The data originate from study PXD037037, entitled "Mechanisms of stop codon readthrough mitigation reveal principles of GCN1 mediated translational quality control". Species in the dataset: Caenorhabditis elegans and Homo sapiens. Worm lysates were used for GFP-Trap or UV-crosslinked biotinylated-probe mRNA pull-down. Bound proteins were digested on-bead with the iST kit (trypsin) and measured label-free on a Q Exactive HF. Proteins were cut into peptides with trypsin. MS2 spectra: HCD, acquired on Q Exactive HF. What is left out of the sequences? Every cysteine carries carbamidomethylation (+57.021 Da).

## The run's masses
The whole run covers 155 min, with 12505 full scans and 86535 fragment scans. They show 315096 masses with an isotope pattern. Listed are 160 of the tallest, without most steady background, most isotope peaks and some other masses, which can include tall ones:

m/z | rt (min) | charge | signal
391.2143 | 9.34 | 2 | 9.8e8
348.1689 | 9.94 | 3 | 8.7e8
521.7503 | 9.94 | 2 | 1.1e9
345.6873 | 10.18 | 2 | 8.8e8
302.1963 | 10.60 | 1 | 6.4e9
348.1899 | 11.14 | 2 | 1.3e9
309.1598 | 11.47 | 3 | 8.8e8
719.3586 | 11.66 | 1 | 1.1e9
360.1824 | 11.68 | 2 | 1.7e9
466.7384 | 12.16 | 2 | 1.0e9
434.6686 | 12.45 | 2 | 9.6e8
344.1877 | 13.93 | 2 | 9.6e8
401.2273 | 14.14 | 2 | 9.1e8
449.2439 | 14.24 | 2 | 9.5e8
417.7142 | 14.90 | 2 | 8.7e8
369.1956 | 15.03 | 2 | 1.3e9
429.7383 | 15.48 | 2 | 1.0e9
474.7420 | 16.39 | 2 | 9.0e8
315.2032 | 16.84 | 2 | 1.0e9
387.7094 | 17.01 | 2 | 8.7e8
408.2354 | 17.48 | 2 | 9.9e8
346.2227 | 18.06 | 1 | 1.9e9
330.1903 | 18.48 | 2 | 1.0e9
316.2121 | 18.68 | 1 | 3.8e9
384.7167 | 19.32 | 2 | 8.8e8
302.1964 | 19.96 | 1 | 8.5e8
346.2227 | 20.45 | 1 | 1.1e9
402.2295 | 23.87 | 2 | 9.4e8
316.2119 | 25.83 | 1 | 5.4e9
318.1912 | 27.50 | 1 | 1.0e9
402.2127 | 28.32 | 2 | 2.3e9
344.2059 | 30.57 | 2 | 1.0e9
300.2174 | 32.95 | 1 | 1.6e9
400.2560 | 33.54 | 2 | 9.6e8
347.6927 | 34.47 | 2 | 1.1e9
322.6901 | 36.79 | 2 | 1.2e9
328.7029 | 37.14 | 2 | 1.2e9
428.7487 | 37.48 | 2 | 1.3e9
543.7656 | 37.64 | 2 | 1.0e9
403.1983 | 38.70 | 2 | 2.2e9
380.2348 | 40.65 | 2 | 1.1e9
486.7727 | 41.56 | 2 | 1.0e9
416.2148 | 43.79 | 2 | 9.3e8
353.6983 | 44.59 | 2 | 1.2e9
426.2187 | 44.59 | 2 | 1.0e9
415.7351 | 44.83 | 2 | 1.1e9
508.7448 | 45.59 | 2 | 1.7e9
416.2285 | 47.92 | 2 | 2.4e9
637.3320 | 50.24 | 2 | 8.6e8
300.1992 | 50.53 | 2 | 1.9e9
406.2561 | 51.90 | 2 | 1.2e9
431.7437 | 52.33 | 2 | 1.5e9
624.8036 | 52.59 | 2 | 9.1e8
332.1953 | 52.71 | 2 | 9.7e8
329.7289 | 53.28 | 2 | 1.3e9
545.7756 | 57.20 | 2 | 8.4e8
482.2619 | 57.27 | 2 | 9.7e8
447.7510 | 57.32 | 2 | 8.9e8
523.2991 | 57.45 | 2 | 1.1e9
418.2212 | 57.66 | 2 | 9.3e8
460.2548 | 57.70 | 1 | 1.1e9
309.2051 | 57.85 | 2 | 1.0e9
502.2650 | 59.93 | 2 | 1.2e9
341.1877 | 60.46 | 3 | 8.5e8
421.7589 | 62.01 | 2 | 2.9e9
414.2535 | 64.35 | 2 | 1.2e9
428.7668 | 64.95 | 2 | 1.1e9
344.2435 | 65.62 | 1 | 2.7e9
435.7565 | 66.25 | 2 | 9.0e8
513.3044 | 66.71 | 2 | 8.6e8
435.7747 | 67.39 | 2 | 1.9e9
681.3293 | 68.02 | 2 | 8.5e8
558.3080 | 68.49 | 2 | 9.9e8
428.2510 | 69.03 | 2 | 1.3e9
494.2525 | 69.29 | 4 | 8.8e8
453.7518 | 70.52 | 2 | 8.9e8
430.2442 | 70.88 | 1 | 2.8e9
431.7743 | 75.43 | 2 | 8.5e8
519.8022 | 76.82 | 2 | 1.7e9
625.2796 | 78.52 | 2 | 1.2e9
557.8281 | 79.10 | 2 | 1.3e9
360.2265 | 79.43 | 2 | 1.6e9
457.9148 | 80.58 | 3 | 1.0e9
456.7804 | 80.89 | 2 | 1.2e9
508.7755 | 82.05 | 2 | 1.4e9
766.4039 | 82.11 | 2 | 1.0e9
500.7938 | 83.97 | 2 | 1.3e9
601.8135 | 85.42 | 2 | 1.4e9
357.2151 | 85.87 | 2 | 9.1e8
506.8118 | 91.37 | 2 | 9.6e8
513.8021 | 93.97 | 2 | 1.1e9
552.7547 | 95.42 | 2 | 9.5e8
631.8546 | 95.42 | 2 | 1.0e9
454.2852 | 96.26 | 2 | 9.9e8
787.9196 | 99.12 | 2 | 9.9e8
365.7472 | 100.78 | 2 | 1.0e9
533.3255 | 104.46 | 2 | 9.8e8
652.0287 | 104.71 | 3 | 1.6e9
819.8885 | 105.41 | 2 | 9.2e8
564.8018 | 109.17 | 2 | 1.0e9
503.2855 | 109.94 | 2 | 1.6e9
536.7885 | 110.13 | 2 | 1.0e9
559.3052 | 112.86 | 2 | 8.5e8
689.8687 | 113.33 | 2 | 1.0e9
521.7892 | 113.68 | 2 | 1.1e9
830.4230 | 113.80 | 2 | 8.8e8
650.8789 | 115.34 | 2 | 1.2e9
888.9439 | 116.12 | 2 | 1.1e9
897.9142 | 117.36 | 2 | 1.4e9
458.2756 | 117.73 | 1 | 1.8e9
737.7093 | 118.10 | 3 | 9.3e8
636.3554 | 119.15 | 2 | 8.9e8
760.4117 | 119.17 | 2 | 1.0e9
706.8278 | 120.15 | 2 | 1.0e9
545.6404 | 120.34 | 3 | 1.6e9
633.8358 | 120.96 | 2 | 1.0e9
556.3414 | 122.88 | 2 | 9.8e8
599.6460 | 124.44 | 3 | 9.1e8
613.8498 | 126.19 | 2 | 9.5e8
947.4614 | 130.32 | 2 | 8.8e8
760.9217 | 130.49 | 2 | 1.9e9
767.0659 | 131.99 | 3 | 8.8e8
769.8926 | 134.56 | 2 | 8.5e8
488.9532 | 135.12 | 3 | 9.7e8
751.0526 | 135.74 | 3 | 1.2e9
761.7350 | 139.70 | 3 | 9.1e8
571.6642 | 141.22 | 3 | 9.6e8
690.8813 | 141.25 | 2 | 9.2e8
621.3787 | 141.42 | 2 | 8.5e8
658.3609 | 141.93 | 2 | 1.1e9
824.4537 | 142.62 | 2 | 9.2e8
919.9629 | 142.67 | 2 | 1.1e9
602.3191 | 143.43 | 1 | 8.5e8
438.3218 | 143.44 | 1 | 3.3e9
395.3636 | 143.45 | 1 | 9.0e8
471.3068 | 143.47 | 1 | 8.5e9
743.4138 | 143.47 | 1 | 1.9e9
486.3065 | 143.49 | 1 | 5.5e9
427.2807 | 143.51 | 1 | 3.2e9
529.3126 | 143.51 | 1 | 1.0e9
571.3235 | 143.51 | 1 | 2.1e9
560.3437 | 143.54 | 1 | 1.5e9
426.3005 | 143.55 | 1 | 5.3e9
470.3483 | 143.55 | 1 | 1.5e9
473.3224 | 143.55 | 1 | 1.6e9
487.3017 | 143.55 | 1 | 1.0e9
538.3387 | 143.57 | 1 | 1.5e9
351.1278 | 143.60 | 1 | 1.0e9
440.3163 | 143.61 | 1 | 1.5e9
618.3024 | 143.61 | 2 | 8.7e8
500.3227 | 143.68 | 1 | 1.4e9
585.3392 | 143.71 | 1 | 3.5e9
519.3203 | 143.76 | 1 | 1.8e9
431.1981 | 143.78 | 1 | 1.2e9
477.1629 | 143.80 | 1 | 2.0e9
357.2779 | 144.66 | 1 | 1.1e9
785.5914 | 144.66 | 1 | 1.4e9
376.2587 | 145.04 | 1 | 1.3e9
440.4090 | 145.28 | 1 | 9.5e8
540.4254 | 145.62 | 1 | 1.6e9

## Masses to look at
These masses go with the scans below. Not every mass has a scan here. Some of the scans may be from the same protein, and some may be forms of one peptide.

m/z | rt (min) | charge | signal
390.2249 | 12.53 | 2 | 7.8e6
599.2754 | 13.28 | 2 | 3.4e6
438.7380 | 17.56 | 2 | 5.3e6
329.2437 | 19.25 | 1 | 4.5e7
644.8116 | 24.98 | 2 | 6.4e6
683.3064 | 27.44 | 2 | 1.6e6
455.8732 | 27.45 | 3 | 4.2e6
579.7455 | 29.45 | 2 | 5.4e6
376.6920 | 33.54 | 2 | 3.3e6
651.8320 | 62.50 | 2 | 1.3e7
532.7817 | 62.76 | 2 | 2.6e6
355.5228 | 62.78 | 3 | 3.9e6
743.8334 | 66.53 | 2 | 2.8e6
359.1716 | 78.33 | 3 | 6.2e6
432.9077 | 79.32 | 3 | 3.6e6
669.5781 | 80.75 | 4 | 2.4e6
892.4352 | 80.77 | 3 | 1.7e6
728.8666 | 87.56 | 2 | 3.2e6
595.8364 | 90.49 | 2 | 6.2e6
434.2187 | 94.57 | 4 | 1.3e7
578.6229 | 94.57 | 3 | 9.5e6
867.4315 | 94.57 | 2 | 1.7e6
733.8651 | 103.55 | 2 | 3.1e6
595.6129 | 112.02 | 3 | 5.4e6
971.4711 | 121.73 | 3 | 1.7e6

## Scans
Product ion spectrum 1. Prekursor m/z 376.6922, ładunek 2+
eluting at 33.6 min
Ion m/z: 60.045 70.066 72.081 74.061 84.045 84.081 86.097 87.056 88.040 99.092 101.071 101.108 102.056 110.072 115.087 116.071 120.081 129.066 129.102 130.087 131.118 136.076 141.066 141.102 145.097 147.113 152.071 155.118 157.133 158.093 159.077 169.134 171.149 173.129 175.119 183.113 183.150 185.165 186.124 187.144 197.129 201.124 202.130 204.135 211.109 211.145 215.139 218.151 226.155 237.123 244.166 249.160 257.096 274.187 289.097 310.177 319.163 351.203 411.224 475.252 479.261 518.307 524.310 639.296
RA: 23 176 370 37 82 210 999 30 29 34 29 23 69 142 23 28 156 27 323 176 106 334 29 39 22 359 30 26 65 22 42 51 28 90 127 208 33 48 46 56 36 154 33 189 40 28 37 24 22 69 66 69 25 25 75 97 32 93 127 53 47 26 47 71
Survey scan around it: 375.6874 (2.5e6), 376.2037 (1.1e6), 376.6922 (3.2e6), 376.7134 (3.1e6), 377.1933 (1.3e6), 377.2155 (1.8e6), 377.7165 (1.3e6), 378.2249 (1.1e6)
Sequence: LCGAFGK, probability 85%
Assignments:
- 84.08: K-NH3 immonium
- 86.10: L/I immonium
- 101.11: K immonium
- 120.08: F immonium
- 129.10: y1-H2O
- 130.09: y1-NH3
- 147.11: y1
- 186.12: y2-H2O
- 204.14: y2
- 289.10: CGA internal
- 351.20: y3
- 479.26: y5
- 639.30: y6

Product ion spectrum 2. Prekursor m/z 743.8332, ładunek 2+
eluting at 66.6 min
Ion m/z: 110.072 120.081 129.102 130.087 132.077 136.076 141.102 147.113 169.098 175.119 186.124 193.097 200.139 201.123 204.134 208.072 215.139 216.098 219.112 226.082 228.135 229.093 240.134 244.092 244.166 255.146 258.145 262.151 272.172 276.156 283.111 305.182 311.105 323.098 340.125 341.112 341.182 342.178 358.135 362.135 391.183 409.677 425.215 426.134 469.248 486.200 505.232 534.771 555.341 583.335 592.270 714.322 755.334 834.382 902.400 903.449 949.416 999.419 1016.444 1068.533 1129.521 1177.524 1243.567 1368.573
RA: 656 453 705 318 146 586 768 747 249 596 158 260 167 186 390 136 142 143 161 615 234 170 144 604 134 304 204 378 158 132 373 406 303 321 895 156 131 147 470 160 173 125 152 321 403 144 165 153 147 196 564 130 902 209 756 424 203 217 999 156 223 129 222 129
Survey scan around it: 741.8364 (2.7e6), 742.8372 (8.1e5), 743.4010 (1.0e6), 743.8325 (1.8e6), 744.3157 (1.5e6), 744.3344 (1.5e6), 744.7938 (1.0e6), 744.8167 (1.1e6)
Sequence: ENNLNFYSNESR, probability 99%
Assignments:
- 120.08: F immonium
- 136.08: Y immonium
- 175.12: y1
- 200.14: NL-CO internal
- 216.10: a2
- 226.08: b2-H2O
- 228.14: NL internal
- 229.09: NN internal
- 244.09: b2
- 262.15: y2
- 340.13: b3-H2O
- 341.11: b3-NH3
- 342.18: NNL internal
- 358.14: b3
- 505.23: y4
- 592.27: y5
- 714.32: b6-H2O
- 755.33: y6
- 902.40: y7
- 999.42: y8-NH3
- 1016.44: y8
- 1129.52: y9
- 1243.57: y10

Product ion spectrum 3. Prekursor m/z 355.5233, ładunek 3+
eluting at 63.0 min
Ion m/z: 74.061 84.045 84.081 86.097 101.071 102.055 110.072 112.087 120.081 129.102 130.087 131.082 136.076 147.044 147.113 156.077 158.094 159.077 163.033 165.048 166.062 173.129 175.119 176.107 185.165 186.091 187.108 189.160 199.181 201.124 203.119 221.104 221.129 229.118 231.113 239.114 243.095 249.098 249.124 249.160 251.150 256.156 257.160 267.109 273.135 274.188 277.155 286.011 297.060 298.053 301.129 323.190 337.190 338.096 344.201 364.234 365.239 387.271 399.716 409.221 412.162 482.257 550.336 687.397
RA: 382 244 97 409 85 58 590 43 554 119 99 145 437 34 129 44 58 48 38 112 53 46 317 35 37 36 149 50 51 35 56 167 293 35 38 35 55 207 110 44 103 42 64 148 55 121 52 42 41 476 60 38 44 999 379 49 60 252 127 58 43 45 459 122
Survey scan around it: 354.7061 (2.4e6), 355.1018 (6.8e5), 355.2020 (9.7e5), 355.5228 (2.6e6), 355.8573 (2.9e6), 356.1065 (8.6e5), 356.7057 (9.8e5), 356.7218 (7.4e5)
Sequence: TFEHYLVR, probability 99%
Assignments:
- 74.06: a1
- 84.05: E-H2O immonium
- 86.10: L/I immonium
- 102.06: E immonium
- 110.07: H immonium
- 112.09: R-NH3 immonium
- 120.08: F immonium
- 136.08: Y immonium
- 158.09: y1-NH3
- 175.12: y1
- 221.13: a2
- 231.11: b2-H2O
- 239.11: EH-CO internal
- 249.10: EH-H2O internal
- 249.12: b2
- 249.16: YL-CO internal
- 257.16: y2-NH3
- 267.11: EH internal
- 273.14: HY-CO internal
- 274.19: y2
- 277.16: YL internal
- 301.13: HY internal
- 344.20: y5++
- 387.27: y3
- 399.72: y6-H2O++
- 482.26: y7++
- 550.34: y4
- 687.40: y5

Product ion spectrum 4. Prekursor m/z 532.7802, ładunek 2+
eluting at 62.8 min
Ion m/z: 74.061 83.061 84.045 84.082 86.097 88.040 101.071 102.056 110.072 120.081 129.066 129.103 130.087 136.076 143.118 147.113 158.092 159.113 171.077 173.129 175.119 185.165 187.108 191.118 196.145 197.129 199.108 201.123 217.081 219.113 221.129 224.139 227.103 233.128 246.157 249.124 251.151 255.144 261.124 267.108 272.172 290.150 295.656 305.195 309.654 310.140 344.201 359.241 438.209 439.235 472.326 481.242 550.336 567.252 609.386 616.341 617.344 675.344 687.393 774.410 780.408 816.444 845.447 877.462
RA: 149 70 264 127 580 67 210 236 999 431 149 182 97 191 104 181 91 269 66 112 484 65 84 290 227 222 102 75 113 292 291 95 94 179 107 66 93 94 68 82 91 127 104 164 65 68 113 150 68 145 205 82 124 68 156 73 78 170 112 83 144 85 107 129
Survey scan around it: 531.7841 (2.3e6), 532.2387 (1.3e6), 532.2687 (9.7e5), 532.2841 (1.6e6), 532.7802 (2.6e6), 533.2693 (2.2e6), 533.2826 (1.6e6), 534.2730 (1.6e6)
Same neutral mass as scan 3, at another charge and at about the same time. The peaks in common include scan 3's b2, y1, y4, y5 and y5++.
Sequence: TFEHYLVR, probability 95%
Assignments:
- 74.06: a1
- 84.05: E-H2O immonium
- 86.10: L/I immonium
- 102.06: E immonium
- 110.07: H immonium
- 120.08: F immonium
- 136.08: Y immonium
- 158.09: y1-NH3
- 175.12: y1
- 221.13: a2
- 249.12: b2
- 344.20: y5++
- 550.34: y4
- 687.39: y5
- 816.44: y6

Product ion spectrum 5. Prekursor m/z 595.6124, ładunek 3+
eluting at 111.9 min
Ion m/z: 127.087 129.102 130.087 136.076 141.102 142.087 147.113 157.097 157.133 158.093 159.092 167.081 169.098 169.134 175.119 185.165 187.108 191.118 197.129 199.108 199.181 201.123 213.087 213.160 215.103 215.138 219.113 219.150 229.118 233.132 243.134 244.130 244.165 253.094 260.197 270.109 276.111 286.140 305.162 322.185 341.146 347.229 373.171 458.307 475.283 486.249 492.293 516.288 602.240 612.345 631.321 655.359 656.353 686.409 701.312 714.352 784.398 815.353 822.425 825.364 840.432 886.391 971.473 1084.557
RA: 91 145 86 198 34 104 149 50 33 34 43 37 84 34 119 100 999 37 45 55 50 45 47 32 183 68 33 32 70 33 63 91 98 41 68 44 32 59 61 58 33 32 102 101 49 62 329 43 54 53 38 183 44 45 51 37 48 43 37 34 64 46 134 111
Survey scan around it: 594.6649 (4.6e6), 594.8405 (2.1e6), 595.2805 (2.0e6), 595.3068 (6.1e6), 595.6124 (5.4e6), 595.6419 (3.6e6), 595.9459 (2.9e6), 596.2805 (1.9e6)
Sequence: FAMHDVNANEYGIFR via the M+1 peak, probability 95%
Assignments:
- 136.08: Y immonium
- 158.09: y1-NH3
- 175.12: y1
- 191.12: a2
- 219.11: b2
- 305.16: y2-NH3
- 322.19: y2
- 492.29: y4
- 602.24: b5
- 655.36: y5
- 701.31: b6
- 784.40: y6
- 815.35: b7
- 886.39: b8

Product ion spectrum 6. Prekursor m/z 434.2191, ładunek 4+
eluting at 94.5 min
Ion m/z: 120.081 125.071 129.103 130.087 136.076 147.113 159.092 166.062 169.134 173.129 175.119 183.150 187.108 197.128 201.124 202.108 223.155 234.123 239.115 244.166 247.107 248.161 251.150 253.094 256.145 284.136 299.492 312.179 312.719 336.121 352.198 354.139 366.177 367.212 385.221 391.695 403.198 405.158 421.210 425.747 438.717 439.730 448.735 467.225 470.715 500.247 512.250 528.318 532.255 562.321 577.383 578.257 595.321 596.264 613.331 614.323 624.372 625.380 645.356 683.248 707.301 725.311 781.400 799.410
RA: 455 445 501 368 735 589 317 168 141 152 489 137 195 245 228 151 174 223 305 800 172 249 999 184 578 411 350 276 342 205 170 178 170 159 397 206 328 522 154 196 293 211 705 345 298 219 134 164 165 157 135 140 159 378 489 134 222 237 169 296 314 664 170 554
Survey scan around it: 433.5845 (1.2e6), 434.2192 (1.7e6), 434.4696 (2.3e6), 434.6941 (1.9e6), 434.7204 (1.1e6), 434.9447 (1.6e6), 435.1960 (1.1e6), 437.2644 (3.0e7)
Sequence: LHTDEELPWLDHTK, probability 99%
Assignments:
- 129.10: y1-H2O
- 130.09: y1-NH3
- 147.11: y1
- 159.09: W immonium
- 223.16: a2
- 239.12: HT internal
- 248.16: y2
- 251.15: b2
- 253.09: DH internal
- 299.49: y7+++
- 352.20: b3
- 354.14: HTD internal
- 366.18: LDH internal
- 367.21: y3-H2O
- 385.22: y3
- 391.70: y6-NH3++
- 439.73: y7-H2O++
- 448.74: y7++
- 467.23: b4
- 500.25: y4
- 512.25: PWLD internal
- 578.26: b5-H2O
- 595.32: y5-H2O
- 596.26: b5
- 613.33: y5
- 707.30: b6-H2O
- 725.31: b6
- 781.40: y6-H2O
- 799.41: y6

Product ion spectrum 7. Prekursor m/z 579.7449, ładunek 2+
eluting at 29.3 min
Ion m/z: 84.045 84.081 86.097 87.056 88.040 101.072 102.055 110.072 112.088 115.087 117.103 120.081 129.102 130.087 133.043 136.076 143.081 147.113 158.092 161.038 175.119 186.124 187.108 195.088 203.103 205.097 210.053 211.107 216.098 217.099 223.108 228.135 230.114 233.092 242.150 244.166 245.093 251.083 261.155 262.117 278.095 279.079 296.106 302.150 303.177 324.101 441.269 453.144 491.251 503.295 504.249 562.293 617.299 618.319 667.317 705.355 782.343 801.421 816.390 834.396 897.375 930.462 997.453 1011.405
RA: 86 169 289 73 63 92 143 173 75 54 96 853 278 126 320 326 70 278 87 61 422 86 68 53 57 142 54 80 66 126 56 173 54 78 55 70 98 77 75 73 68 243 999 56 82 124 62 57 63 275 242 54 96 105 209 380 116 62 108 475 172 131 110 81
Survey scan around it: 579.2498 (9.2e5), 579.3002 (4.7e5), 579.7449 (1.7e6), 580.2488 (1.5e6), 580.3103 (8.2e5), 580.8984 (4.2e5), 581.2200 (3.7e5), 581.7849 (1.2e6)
Sequence: FNDDYSQNR, probability 99%
Assignments:
- 84.05: Q-NH3 immonium
- 87.06: N immonium
- 88.04: D immonium
- 101.07: Q immonium
- 112.09: R-NH3 immonium
- 120.08: F immonium
- 136.08: Y immonium
- 158.09: y1-NH3
- 175.12: y1
- 245.09: b2-NH3
- 262.12: b2
- 504.25: y4
- 667.32: y5
- 782.34: y6
- 897.38: y7
- 1011.41: y8

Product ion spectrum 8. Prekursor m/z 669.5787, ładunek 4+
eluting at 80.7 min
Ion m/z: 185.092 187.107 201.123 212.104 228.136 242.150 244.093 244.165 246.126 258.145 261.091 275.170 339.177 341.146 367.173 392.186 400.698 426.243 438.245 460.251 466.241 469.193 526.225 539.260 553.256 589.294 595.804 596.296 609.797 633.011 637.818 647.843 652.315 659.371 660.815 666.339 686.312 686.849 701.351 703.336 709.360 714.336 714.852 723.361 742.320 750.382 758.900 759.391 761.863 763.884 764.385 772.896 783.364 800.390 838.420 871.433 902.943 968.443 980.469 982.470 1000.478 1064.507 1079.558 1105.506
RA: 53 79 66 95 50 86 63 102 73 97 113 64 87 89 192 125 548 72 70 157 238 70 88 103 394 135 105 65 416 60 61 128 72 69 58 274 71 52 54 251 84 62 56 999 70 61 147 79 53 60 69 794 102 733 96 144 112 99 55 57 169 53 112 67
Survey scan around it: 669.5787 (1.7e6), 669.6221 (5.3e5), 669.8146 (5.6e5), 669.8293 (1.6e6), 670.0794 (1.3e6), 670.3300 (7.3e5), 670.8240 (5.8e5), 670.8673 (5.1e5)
Sequence: TAGHVGETSQHLINVMEAPNEGQQK, probability 99%
Assignments:
- 212.10: b3-H2O
- 228.14: IN internal
- 244.09: NE internal
- 258.15: y2-NH3
- 261.09: ME internal
- 275.17: y2
- 339.18: a4
- 341.15: PNE internal
- 367.17: b4
- 392.19: y7-NH3++
- 400.70: y7++
- 438.25: a5
- 460.25: y4
- 466.24: b5
- 526.23: PNEGQ internal
- 553.26: b11++
- 589.29: y5
- 609.80: b12++
- 666.34: b13++
- 686.31: y6-NH3
- 703.34: y6
- 714.85: b14-NH3++
- 723.36: b14++
- 763.88: b15-H2O++
- 764.39: b15-NH3++
- 772.90: b15++
- 783.36: y7-NH3
- 800.39: y7
- 838.42: b16++
- 871.43: y8
- 902.94: b17++
- 968.44: b10
- 982.47: y9-H2O
- 1000.48: y9
- 1105.51: b11

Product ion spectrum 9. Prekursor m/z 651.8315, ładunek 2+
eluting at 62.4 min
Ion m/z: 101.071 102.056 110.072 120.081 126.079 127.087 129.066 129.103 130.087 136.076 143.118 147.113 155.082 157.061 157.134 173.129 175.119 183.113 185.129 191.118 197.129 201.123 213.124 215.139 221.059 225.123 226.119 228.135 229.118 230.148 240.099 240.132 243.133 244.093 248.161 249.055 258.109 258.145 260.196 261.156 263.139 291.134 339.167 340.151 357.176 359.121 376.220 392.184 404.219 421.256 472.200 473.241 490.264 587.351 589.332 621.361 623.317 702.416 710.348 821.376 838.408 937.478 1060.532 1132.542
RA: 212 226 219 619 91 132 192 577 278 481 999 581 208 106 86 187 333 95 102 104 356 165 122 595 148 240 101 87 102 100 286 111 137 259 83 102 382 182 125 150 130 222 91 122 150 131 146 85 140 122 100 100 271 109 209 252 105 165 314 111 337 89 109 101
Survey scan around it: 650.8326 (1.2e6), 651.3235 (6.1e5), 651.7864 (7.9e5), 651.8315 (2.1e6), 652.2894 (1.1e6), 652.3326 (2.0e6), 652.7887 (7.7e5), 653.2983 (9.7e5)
Sequence: ELDDQLVNTQK, probability 99%
Assignments:
- 101.07: Q immonium
- 102.06: a1
- 129.10: y1-H2O
- 130.09: y1-NH3
- 147.11: y1
- 215.14: a2
- 225.12: b2-H2O
- 243.13: b2
- 258.15: y2-NH3
- 340.15: b3-H2O
- 357.18: DQL internal
- 359.12: DDQ internal
- 376.22: y3
- 473.24: y4-NH3
- 490.26: y4
- 589.33: y5
- 702.42: y6
- 1060.53: y9

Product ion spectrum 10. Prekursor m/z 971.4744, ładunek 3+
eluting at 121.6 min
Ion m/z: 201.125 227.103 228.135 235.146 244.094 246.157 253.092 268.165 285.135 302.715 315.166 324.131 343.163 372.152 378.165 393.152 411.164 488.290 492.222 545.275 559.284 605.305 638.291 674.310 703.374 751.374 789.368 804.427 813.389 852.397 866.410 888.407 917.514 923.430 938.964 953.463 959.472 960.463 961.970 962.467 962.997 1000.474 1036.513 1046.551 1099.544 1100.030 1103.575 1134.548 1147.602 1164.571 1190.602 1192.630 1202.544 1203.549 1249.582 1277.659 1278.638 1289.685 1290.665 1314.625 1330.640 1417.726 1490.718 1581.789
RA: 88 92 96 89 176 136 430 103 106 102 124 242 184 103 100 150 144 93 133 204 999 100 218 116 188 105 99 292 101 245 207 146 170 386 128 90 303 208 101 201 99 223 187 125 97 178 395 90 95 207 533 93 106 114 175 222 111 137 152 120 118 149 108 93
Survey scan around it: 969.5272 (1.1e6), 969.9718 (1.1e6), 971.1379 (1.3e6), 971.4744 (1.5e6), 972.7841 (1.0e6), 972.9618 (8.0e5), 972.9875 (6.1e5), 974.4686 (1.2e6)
Sequence: TPQGGQGYGIN(+0.98)GAQYGAVSGEITSQELAR via the M+2 peak, probability 85%
Assignments:
- 228.14: GAV internal
- 244.09: N(+0.98)GA internal
- 246.16: y2
- 315.17: GAVS internal
- 343.16: GIN(+0.98)G internal
- 372.15: N(+0.98)GAQ internal
- 488.29: y4
- 703.37: y6
- 789.37: b8
- 804.43: y7
- 917.51: y8
- 959.47: b10
- 1046.55: y9
- 1103.58: y10
- 1134.55: y22-NH3++
- 1190.60: y11
- 1202.54: b13
- 1203.55: b13 isotope
- 1289.69: y12
- 1417.73: y14

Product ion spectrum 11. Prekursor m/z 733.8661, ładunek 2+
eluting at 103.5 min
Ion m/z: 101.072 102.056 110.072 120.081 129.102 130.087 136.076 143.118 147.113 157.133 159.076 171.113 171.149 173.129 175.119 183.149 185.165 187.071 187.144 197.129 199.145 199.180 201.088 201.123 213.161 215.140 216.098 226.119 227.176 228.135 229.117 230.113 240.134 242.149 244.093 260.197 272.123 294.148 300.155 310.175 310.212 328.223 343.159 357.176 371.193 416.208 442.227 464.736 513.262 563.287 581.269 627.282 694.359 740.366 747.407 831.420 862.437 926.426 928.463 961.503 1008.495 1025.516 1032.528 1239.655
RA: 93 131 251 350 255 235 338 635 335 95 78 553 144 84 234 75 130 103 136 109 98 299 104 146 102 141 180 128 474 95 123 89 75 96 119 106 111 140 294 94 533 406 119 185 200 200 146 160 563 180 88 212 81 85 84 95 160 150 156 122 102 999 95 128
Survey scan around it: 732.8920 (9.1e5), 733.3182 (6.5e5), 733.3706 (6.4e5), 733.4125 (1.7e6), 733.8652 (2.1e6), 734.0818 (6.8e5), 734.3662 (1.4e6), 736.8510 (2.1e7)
Sequence: AVEAAVDAIGFEM(+15.99)K, probability 99%
Assignments:
- 102.06: E immonium
- 120.08: F immonium
- 129.10: y1-H2O
- 130.09: y1-NH3
- 143.12: a2
- 147.11: y1
- 171.11: b2
- 242.15: AAV internal
- 272.12: EAA internal
- 294.15: y2
- 300.16: b3
- 357.18: AAVD internal
- 371.19: b4
- 442.23: b5
- 563.29: y5-CH4SO
- 627.28: y5
- 740.37: y6
- 747.41: y7-CH4SO
- 926.43: y8
- 961.50: y9-CH4SO

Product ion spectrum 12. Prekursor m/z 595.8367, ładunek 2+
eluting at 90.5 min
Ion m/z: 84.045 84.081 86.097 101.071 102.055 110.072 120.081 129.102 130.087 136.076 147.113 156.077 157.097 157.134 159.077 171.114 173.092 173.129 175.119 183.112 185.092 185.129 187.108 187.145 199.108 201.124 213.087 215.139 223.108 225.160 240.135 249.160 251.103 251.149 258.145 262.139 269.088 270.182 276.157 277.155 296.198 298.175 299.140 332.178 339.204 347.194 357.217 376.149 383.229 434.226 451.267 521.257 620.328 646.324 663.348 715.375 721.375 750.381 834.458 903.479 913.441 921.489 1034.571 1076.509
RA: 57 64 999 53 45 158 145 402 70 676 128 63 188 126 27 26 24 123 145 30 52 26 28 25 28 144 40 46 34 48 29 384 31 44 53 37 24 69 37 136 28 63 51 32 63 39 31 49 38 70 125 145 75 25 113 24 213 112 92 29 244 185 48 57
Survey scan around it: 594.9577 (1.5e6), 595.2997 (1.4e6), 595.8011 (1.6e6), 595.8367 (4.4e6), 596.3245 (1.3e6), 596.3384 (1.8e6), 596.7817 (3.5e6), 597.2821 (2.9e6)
Sequence: GVLSLTVSSAEK, probability 99%
Assignments:
- 84.05: E-H2O immonium
- 84.08: K-NH3 immonium
- 86.10: L/I immonium
- 102.06: E immonium
- 129.10: a2
- 130.09: y1-NH3
- 147.11: y1
- 157.10: b2
- 159.08: SA internal
- 173.13: LS-CO internal
- 183.11: LS-H2O internal
- 187.11: VS internal
- 187.15: LT-CO internal
- 201.12: LS internal
- 215.14: LT internal
- 258.15: y2-H2O
- 270.18: b3
- 276.16: y2
- 339.20: b4-H2O
- 347.19: y3
- 357.22: b4
- 434.23: y4
- 521.26: y5
- 620.33: y6
- 721.38: y7
- 834.46: y8
- 903.48: y9-H2O
- 921.49: y9
- 1034.57: y10

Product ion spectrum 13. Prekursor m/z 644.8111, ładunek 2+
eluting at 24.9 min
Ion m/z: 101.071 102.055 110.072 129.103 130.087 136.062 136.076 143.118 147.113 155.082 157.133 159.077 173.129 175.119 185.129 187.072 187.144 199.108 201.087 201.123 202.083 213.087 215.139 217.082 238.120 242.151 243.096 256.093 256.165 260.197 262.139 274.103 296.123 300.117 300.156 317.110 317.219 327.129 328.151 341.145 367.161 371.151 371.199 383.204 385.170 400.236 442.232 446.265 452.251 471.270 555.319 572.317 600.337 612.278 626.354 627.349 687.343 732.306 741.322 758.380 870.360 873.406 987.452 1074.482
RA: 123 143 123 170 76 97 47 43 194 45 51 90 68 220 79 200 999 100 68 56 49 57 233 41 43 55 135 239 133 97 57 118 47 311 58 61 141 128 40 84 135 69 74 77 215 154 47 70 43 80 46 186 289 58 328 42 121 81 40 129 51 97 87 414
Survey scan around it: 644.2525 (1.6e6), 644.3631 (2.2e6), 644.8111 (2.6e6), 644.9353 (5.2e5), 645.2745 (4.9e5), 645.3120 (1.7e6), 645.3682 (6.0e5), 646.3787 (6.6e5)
Sequence: TISNDADTAPQR, probability 99%
Assignments:
- 101.07: Q immonium
- 175.12: y1
- 187.14: a2
- 215.14: b2
- 317.11: SND internal
- 383.20: y3-NH3
- 385.17: DTAP internal
- 471.27: y4
- 572.32: y5
- 687.34: y6
- 758.38: y7
- 873.41: y8
- 987.45: y9
- 1074.48: y10

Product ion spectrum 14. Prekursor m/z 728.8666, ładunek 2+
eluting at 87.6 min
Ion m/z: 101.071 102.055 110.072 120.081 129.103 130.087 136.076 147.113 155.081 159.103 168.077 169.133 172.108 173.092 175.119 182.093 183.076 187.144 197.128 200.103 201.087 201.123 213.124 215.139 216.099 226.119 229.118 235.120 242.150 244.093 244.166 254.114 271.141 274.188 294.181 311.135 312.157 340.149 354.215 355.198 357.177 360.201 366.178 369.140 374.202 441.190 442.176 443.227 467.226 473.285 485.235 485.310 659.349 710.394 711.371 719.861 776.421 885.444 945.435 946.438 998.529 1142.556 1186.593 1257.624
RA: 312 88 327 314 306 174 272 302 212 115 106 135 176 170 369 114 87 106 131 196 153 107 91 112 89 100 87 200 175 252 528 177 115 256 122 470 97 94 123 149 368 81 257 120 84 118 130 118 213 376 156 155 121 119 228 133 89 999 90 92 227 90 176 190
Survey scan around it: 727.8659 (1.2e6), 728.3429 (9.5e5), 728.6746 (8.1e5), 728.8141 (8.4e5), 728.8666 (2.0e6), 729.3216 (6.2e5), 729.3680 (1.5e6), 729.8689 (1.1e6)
Sequence: QAAGMLPEADIGQR, probability 99%
Assignments:
- 101.07: a1
- 102.06: E immonium
- 172.11: a2
- 175.12: y1
- 182.09: b2-H2O
- 183.08: b2-NH3
- 200.10: b2
- 254.11: b3-NH3
- 271.14: b3
- 311.14: b4-NH3
- 357.18: ADIG internal
- 360.20: y3
- 441.19: b5-H2O
- 442.18: b5-NH3
- 443.23: y8++
- 473.29: y4
- 659.35: y6
- 719.86: p-H2O++
- 885.44: y8
- 998.53: y9
- 1186.59: y11
- 1257.62: y12

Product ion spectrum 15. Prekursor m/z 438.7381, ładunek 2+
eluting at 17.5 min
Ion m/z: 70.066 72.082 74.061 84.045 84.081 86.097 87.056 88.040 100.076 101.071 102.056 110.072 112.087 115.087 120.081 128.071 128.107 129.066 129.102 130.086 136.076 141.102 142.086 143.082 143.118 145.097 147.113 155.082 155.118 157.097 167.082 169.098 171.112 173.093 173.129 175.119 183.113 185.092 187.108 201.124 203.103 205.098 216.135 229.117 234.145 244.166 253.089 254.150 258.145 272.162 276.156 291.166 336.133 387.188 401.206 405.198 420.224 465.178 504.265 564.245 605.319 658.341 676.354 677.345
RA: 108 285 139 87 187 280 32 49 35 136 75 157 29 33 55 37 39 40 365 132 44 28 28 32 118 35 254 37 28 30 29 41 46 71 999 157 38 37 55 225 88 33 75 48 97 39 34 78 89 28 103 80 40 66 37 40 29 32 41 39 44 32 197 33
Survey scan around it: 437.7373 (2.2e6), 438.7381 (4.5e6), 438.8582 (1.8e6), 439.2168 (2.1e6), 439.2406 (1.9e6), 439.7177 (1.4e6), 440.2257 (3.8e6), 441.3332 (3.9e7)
Sequence: TVATVEEK, probability 99%
Assignments:
- 72.08: V immonium
- 74.06: a1
- 84.05: E-H2O immonium
- 84.08: K-NH3 immonium
- 102.06: E immonium
- 129.10: y1-H2O
- 130.09: y1-NH3
- 143.12: VA-CO internal
- 145.10: AT-CO internal
- 147.11: y1
- 155.08: AT-H2O internal
- 171.11: VA internal
- 173.09: AT internal
- 173.13: a2
- 183.11: b2-H2O
- 201.12: b2
- 229.12: VE internal
- 244.17: a3
- 254.15: b3-H2O
- 258.15: y2-H2O
- 272.16: b3
- 276.16: y2
- 387.19: y3-H2O
- 401.21: ATVE internal
- 405.20: y3
- 504.27: y4
- 605.32: y5
- 658.34: y6-H2O
- 676.35: y6

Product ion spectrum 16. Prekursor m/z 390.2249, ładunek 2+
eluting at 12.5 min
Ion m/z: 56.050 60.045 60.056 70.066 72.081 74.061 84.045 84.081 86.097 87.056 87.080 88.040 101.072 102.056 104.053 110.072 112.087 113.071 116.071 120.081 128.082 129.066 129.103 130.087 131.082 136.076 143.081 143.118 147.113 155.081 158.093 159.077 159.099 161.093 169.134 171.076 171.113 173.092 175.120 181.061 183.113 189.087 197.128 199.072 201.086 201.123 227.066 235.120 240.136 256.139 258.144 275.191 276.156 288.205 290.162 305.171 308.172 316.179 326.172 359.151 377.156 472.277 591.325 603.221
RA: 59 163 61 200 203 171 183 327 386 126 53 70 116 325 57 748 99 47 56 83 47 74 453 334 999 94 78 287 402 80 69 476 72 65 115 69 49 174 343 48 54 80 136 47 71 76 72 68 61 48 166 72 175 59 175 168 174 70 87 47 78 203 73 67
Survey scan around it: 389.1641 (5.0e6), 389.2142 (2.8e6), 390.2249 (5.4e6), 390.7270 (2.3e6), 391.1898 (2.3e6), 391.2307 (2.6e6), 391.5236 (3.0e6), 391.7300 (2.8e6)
Sequence: GLHPVEK, probability 90%
Assignments:
- 70.07: P immonium
- 72.08: V immonium
- 84.05: E-H2O immonium
- 84.08: K-NH3 immonium
- 86.10: L/I immonium
- 102.06: E immonium
- 110.07: H immonium
- 129.10: y1-H2O
- 130.09: y1-NH3
- 143.12: a2
- 147.11: y1
- 171.11: b2
- 258.14: y2-H2O
- 276.16: y2
- 290.16: b3-H2O
- 305.17: y5++
- 308.17: b3
- 326.17: PVE internal
- 472.28: y4
- 591.33: y5-H2O

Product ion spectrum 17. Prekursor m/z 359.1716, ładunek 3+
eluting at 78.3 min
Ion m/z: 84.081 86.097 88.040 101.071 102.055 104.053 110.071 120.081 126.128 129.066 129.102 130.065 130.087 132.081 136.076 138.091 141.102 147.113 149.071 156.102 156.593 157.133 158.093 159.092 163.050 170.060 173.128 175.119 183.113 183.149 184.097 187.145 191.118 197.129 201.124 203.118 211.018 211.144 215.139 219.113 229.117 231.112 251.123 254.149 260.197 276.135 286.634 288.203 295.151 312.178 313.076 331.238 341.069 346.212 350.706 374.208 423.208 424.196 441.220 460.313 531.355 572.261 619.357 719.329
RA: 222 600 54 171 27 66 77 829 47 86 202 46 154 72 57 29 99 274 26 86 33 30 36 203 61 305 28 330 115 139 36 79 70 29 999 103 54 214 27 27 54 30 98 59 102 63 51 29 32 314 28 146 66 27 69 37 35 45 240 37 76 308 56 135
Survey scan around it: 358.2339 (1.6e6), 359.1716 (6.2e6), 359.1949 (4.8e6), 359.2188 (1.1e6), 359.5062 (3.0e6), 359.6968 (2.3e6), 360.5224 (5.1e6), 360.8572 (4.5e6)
Sequence: DLGAFMEHR, probability 99%
Assignments:
- 86.10: L/I immonium
- 88.04: a1
- 101.07: GA-CO internal
- 102.06: E immonium
- 104.05: M immonium
- 110.07: H immonium
- 120.08: F immonium
- 129.07: GA internal
- 156.59: y2++
- 158.09: y1-NH3
- 175.12: y1
- 191.12: AF-CO internal
- 201.12: a2
- 219.11: AF internal
- 229.12: b2
- 276.14: GAF internal
- 286.63: y4++
- 295.15: y2-NH3
- 312.18: y2
- 423.21: y3-H2O
- 424.20: y7++
- 441.22: y3
- 572.26: y4
- 719.33: y5

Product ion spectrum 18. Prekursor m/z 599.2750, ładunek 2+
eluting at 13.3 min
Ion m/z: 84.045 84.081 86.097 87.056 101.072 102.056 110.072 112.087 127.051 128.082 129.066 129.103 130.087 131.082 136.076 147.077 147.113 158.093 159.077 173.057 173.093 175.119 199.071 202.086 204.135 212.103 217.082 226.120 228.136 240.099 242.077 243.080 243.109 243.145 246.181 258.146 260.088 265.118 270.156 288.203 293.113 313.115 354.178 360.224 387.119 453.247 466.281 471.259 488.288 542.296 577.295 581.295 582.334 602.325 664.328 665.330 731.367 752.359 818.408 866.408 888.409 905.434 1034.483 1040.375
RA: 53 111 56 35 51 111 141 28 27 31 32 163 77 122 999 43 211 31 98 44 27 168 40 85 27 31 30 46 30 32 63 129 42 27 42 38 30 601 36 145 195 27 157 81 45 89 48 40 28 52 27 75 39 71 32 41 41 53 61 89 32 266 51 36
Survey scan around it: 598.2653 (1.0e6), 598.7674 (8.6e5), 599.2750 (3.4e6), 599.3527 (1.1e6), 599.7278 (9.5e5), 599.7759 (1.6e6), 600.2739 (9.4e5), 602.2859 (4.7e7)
Sequence: YESSENQNVK, probability 99%
Assignments:
- 84.05: E-H2O immonium
- 84.08: K-NH3 immonium
- 87.06: N immonium
- 101.07: Q immonium
- 102.06: E immonium
- 129.10: y1-H2O
- 130.09: y1-NH3
- 136.08: Y immonium
- 147.11: y1
- 199.07: ES-H2O internal
- 217.08: ES internal
- 243.11: NQ internal
- 246.18: y2
- 265.12: a2
- 293.11: b2
- 360.22: y3
- 471.26: y4-NH3
- 488.29: y4
- 602.33: y5
- 731.37: y6
- 818.41: y7
- 888.41: y8-NH3
- 905.43: y8
- 1034.48: y9

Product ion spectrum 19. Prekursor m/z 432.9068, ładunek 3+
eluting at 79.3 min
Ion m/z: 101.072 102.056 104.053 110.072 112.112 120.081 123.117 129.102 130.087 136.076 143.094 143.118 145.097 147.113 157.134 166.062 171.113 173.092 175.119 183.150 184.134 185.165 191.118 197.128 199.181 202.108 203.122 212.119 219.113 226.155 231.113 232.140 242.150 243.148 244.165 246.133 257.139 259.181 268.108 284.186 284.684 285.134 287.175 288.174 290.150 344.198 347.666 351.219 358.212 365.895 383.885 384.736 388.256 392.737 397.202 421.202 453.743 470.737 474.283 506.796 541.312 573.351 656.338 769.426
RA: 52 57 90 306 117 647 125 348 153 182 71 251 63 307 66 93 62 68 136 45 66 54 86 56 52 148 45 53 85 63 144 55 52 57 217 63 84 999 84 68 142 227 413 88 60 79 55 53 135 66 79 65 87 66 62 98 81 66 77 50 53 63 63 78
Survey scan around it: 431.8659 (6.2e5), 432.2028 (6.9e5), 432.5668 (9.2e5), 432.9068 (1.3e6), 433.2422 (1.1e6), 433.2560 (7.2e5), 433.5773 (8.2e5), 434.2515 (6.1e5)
Sequence: FHLDGRDVLPK, probability 85%
Assignments:
- 110.07: H immonium
- 120.08: F immonium
- 129.10: y1-H2O
- 130.09: y1-NH3
- 147.11: y1
- 226.16: y2-H2O
- 244.17: y2
- 257.14: a2
- 285.13: b2
- 383.89: y10+++
- 392.74: y7++
- 421.20: b7++
- 470.74: b8++
- 506.80: y9++

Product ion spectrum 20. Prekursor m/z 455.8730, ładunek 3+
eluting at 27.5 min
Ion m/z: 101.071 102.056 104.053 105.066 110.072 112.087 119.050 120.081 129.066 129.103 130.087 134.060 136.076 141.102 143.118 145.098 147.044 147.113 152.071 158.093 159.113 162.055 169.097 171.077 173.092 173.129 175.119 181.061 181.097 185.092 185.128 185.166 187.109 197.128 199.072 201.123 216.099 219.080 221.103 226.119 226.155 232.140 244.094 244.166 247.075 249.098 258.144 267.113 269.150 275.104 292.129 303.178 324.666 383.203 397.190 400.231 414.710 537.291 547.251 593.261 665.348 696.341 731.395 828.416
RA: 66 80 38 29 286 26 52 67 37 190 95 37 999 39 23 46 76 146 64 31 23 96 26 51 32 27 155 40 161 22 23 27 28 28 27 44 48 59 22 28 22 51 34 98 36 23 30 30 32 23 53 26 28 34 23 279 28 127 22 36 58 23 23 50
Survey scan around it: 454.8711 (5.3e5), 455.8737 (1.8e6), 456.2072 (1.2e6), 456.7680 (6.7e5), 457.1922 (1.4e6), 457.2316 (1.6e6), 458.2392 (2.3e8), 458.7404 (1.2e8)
Sequence: YQDMYQHPQR, probability 99%
Assignments:
- 101.07: Q immonium
- 104.05: M immonium
- 110.07: H immonium
- 112.09: R-NH3 immonium
- 136.08: Y immonium
- 158.09: y1-NH3
- 175.12: y1
- 216.10: QD-CO internal
- 219.08: DM-CO internal
- 226.12: PQ internal
- 244.09: QD internal
- 247.08: DM internal
- 269.15: y4++
- 275.10: b2-NH3
- 292.13: b2
- 303.18: y2
- 324.67: y5-NH3++
- 383.20: y3-NH3
- 400.23: y3
- 414.71: y6++
- 537.29: y4
- 593.26: y9-NH3++
- 665.35: y5
- 828.42: y6

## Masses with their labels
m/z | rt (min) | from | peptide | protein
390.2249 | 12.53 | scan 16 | GLHPVEK | tln-1
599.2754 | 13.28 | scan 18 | YESSENQNVK | C41G7.8
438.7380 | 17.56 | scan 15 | TVATVEEK | tln-1
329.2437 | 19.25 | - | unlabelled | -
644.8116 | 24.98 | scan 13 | TISNDADTAPQR | tln-1
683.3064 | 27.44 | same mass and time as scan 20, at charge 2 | YQDMYQHPQR | tln-1
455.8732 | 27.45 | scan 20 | YQDMYQHPQR | tln-1
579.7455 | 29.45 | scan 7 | FNDDYSQNR | tln-1
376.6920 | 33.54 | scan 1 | LCGAFGK | tln-1
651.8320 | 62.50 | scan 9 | ELDDQLVNTQK | tln-1
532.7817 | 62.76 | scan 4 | TFEHYLVR | tln-1
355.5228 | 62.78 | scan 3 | TFEHYLVR | tln-1
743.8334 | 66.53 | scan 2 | ENNLNFYSNESR | C41G7.8
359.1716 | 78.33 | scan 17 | DLGAFMEHR | tln-1
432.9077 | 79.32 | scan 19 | FHLDGRDVLPK | tln-1
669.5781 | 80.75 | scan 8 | TAGHVGETSQHLINVMEAPNEGQQK | tln-1
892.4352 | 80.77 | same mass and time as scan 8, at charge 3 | TAGHVGETSQHLINVMEAPNEGQQK | tln-1
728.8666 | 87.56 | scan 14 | QAAGMLPEADIGQR | tln-1
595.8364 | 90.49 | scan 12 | GVLSLTVSSAEK | tln-1
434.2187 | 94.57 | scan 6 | LHTDEELPWLDHTK | tln-1
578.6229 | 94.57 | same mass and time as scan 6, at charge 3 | LHTDEELPWLDHTK | tln-1
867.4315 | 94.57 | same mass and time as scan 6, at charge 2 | LHTDEELPWLDHTK | tln-1
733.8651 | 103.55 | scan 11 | AVEAAVDAIGFEM(+15.99)K | tln-1
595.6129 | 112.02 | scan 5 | FAMHDVNANEYGIFR via the M+1 peak | tln-1
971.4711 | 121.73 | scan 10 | TPQGGQGYGIN(+0.98)GAQYGAVSGEITSQELAR via the M+2 peak | tln-1

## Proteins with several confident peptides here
- Scans 1, 3, 4, 5, 6, 7, 8, 9, 10, 11, 12, 13, 14, 15, 16, 17, 19 and 20: 17 peptides of FERM domain-containing protein (tln-1, G5EGK1). These scans cover residues 2-13, 38-52, 68-75, 193-206, 254-260, 285-295, 484-512, 518-527, 558-566, 626-634, 646-652, 671-695, 1092-1102, 1913-1926, 2142-2149, 2156-2169 and 2237-2248 of its 2553 residues.
- Scans 2 and 18: 2 peptides of DUF3278 domain-containing protein (C41G7.8, B0M0N4). These scans cover residues 4-15 and 103-112 of its 187 residues.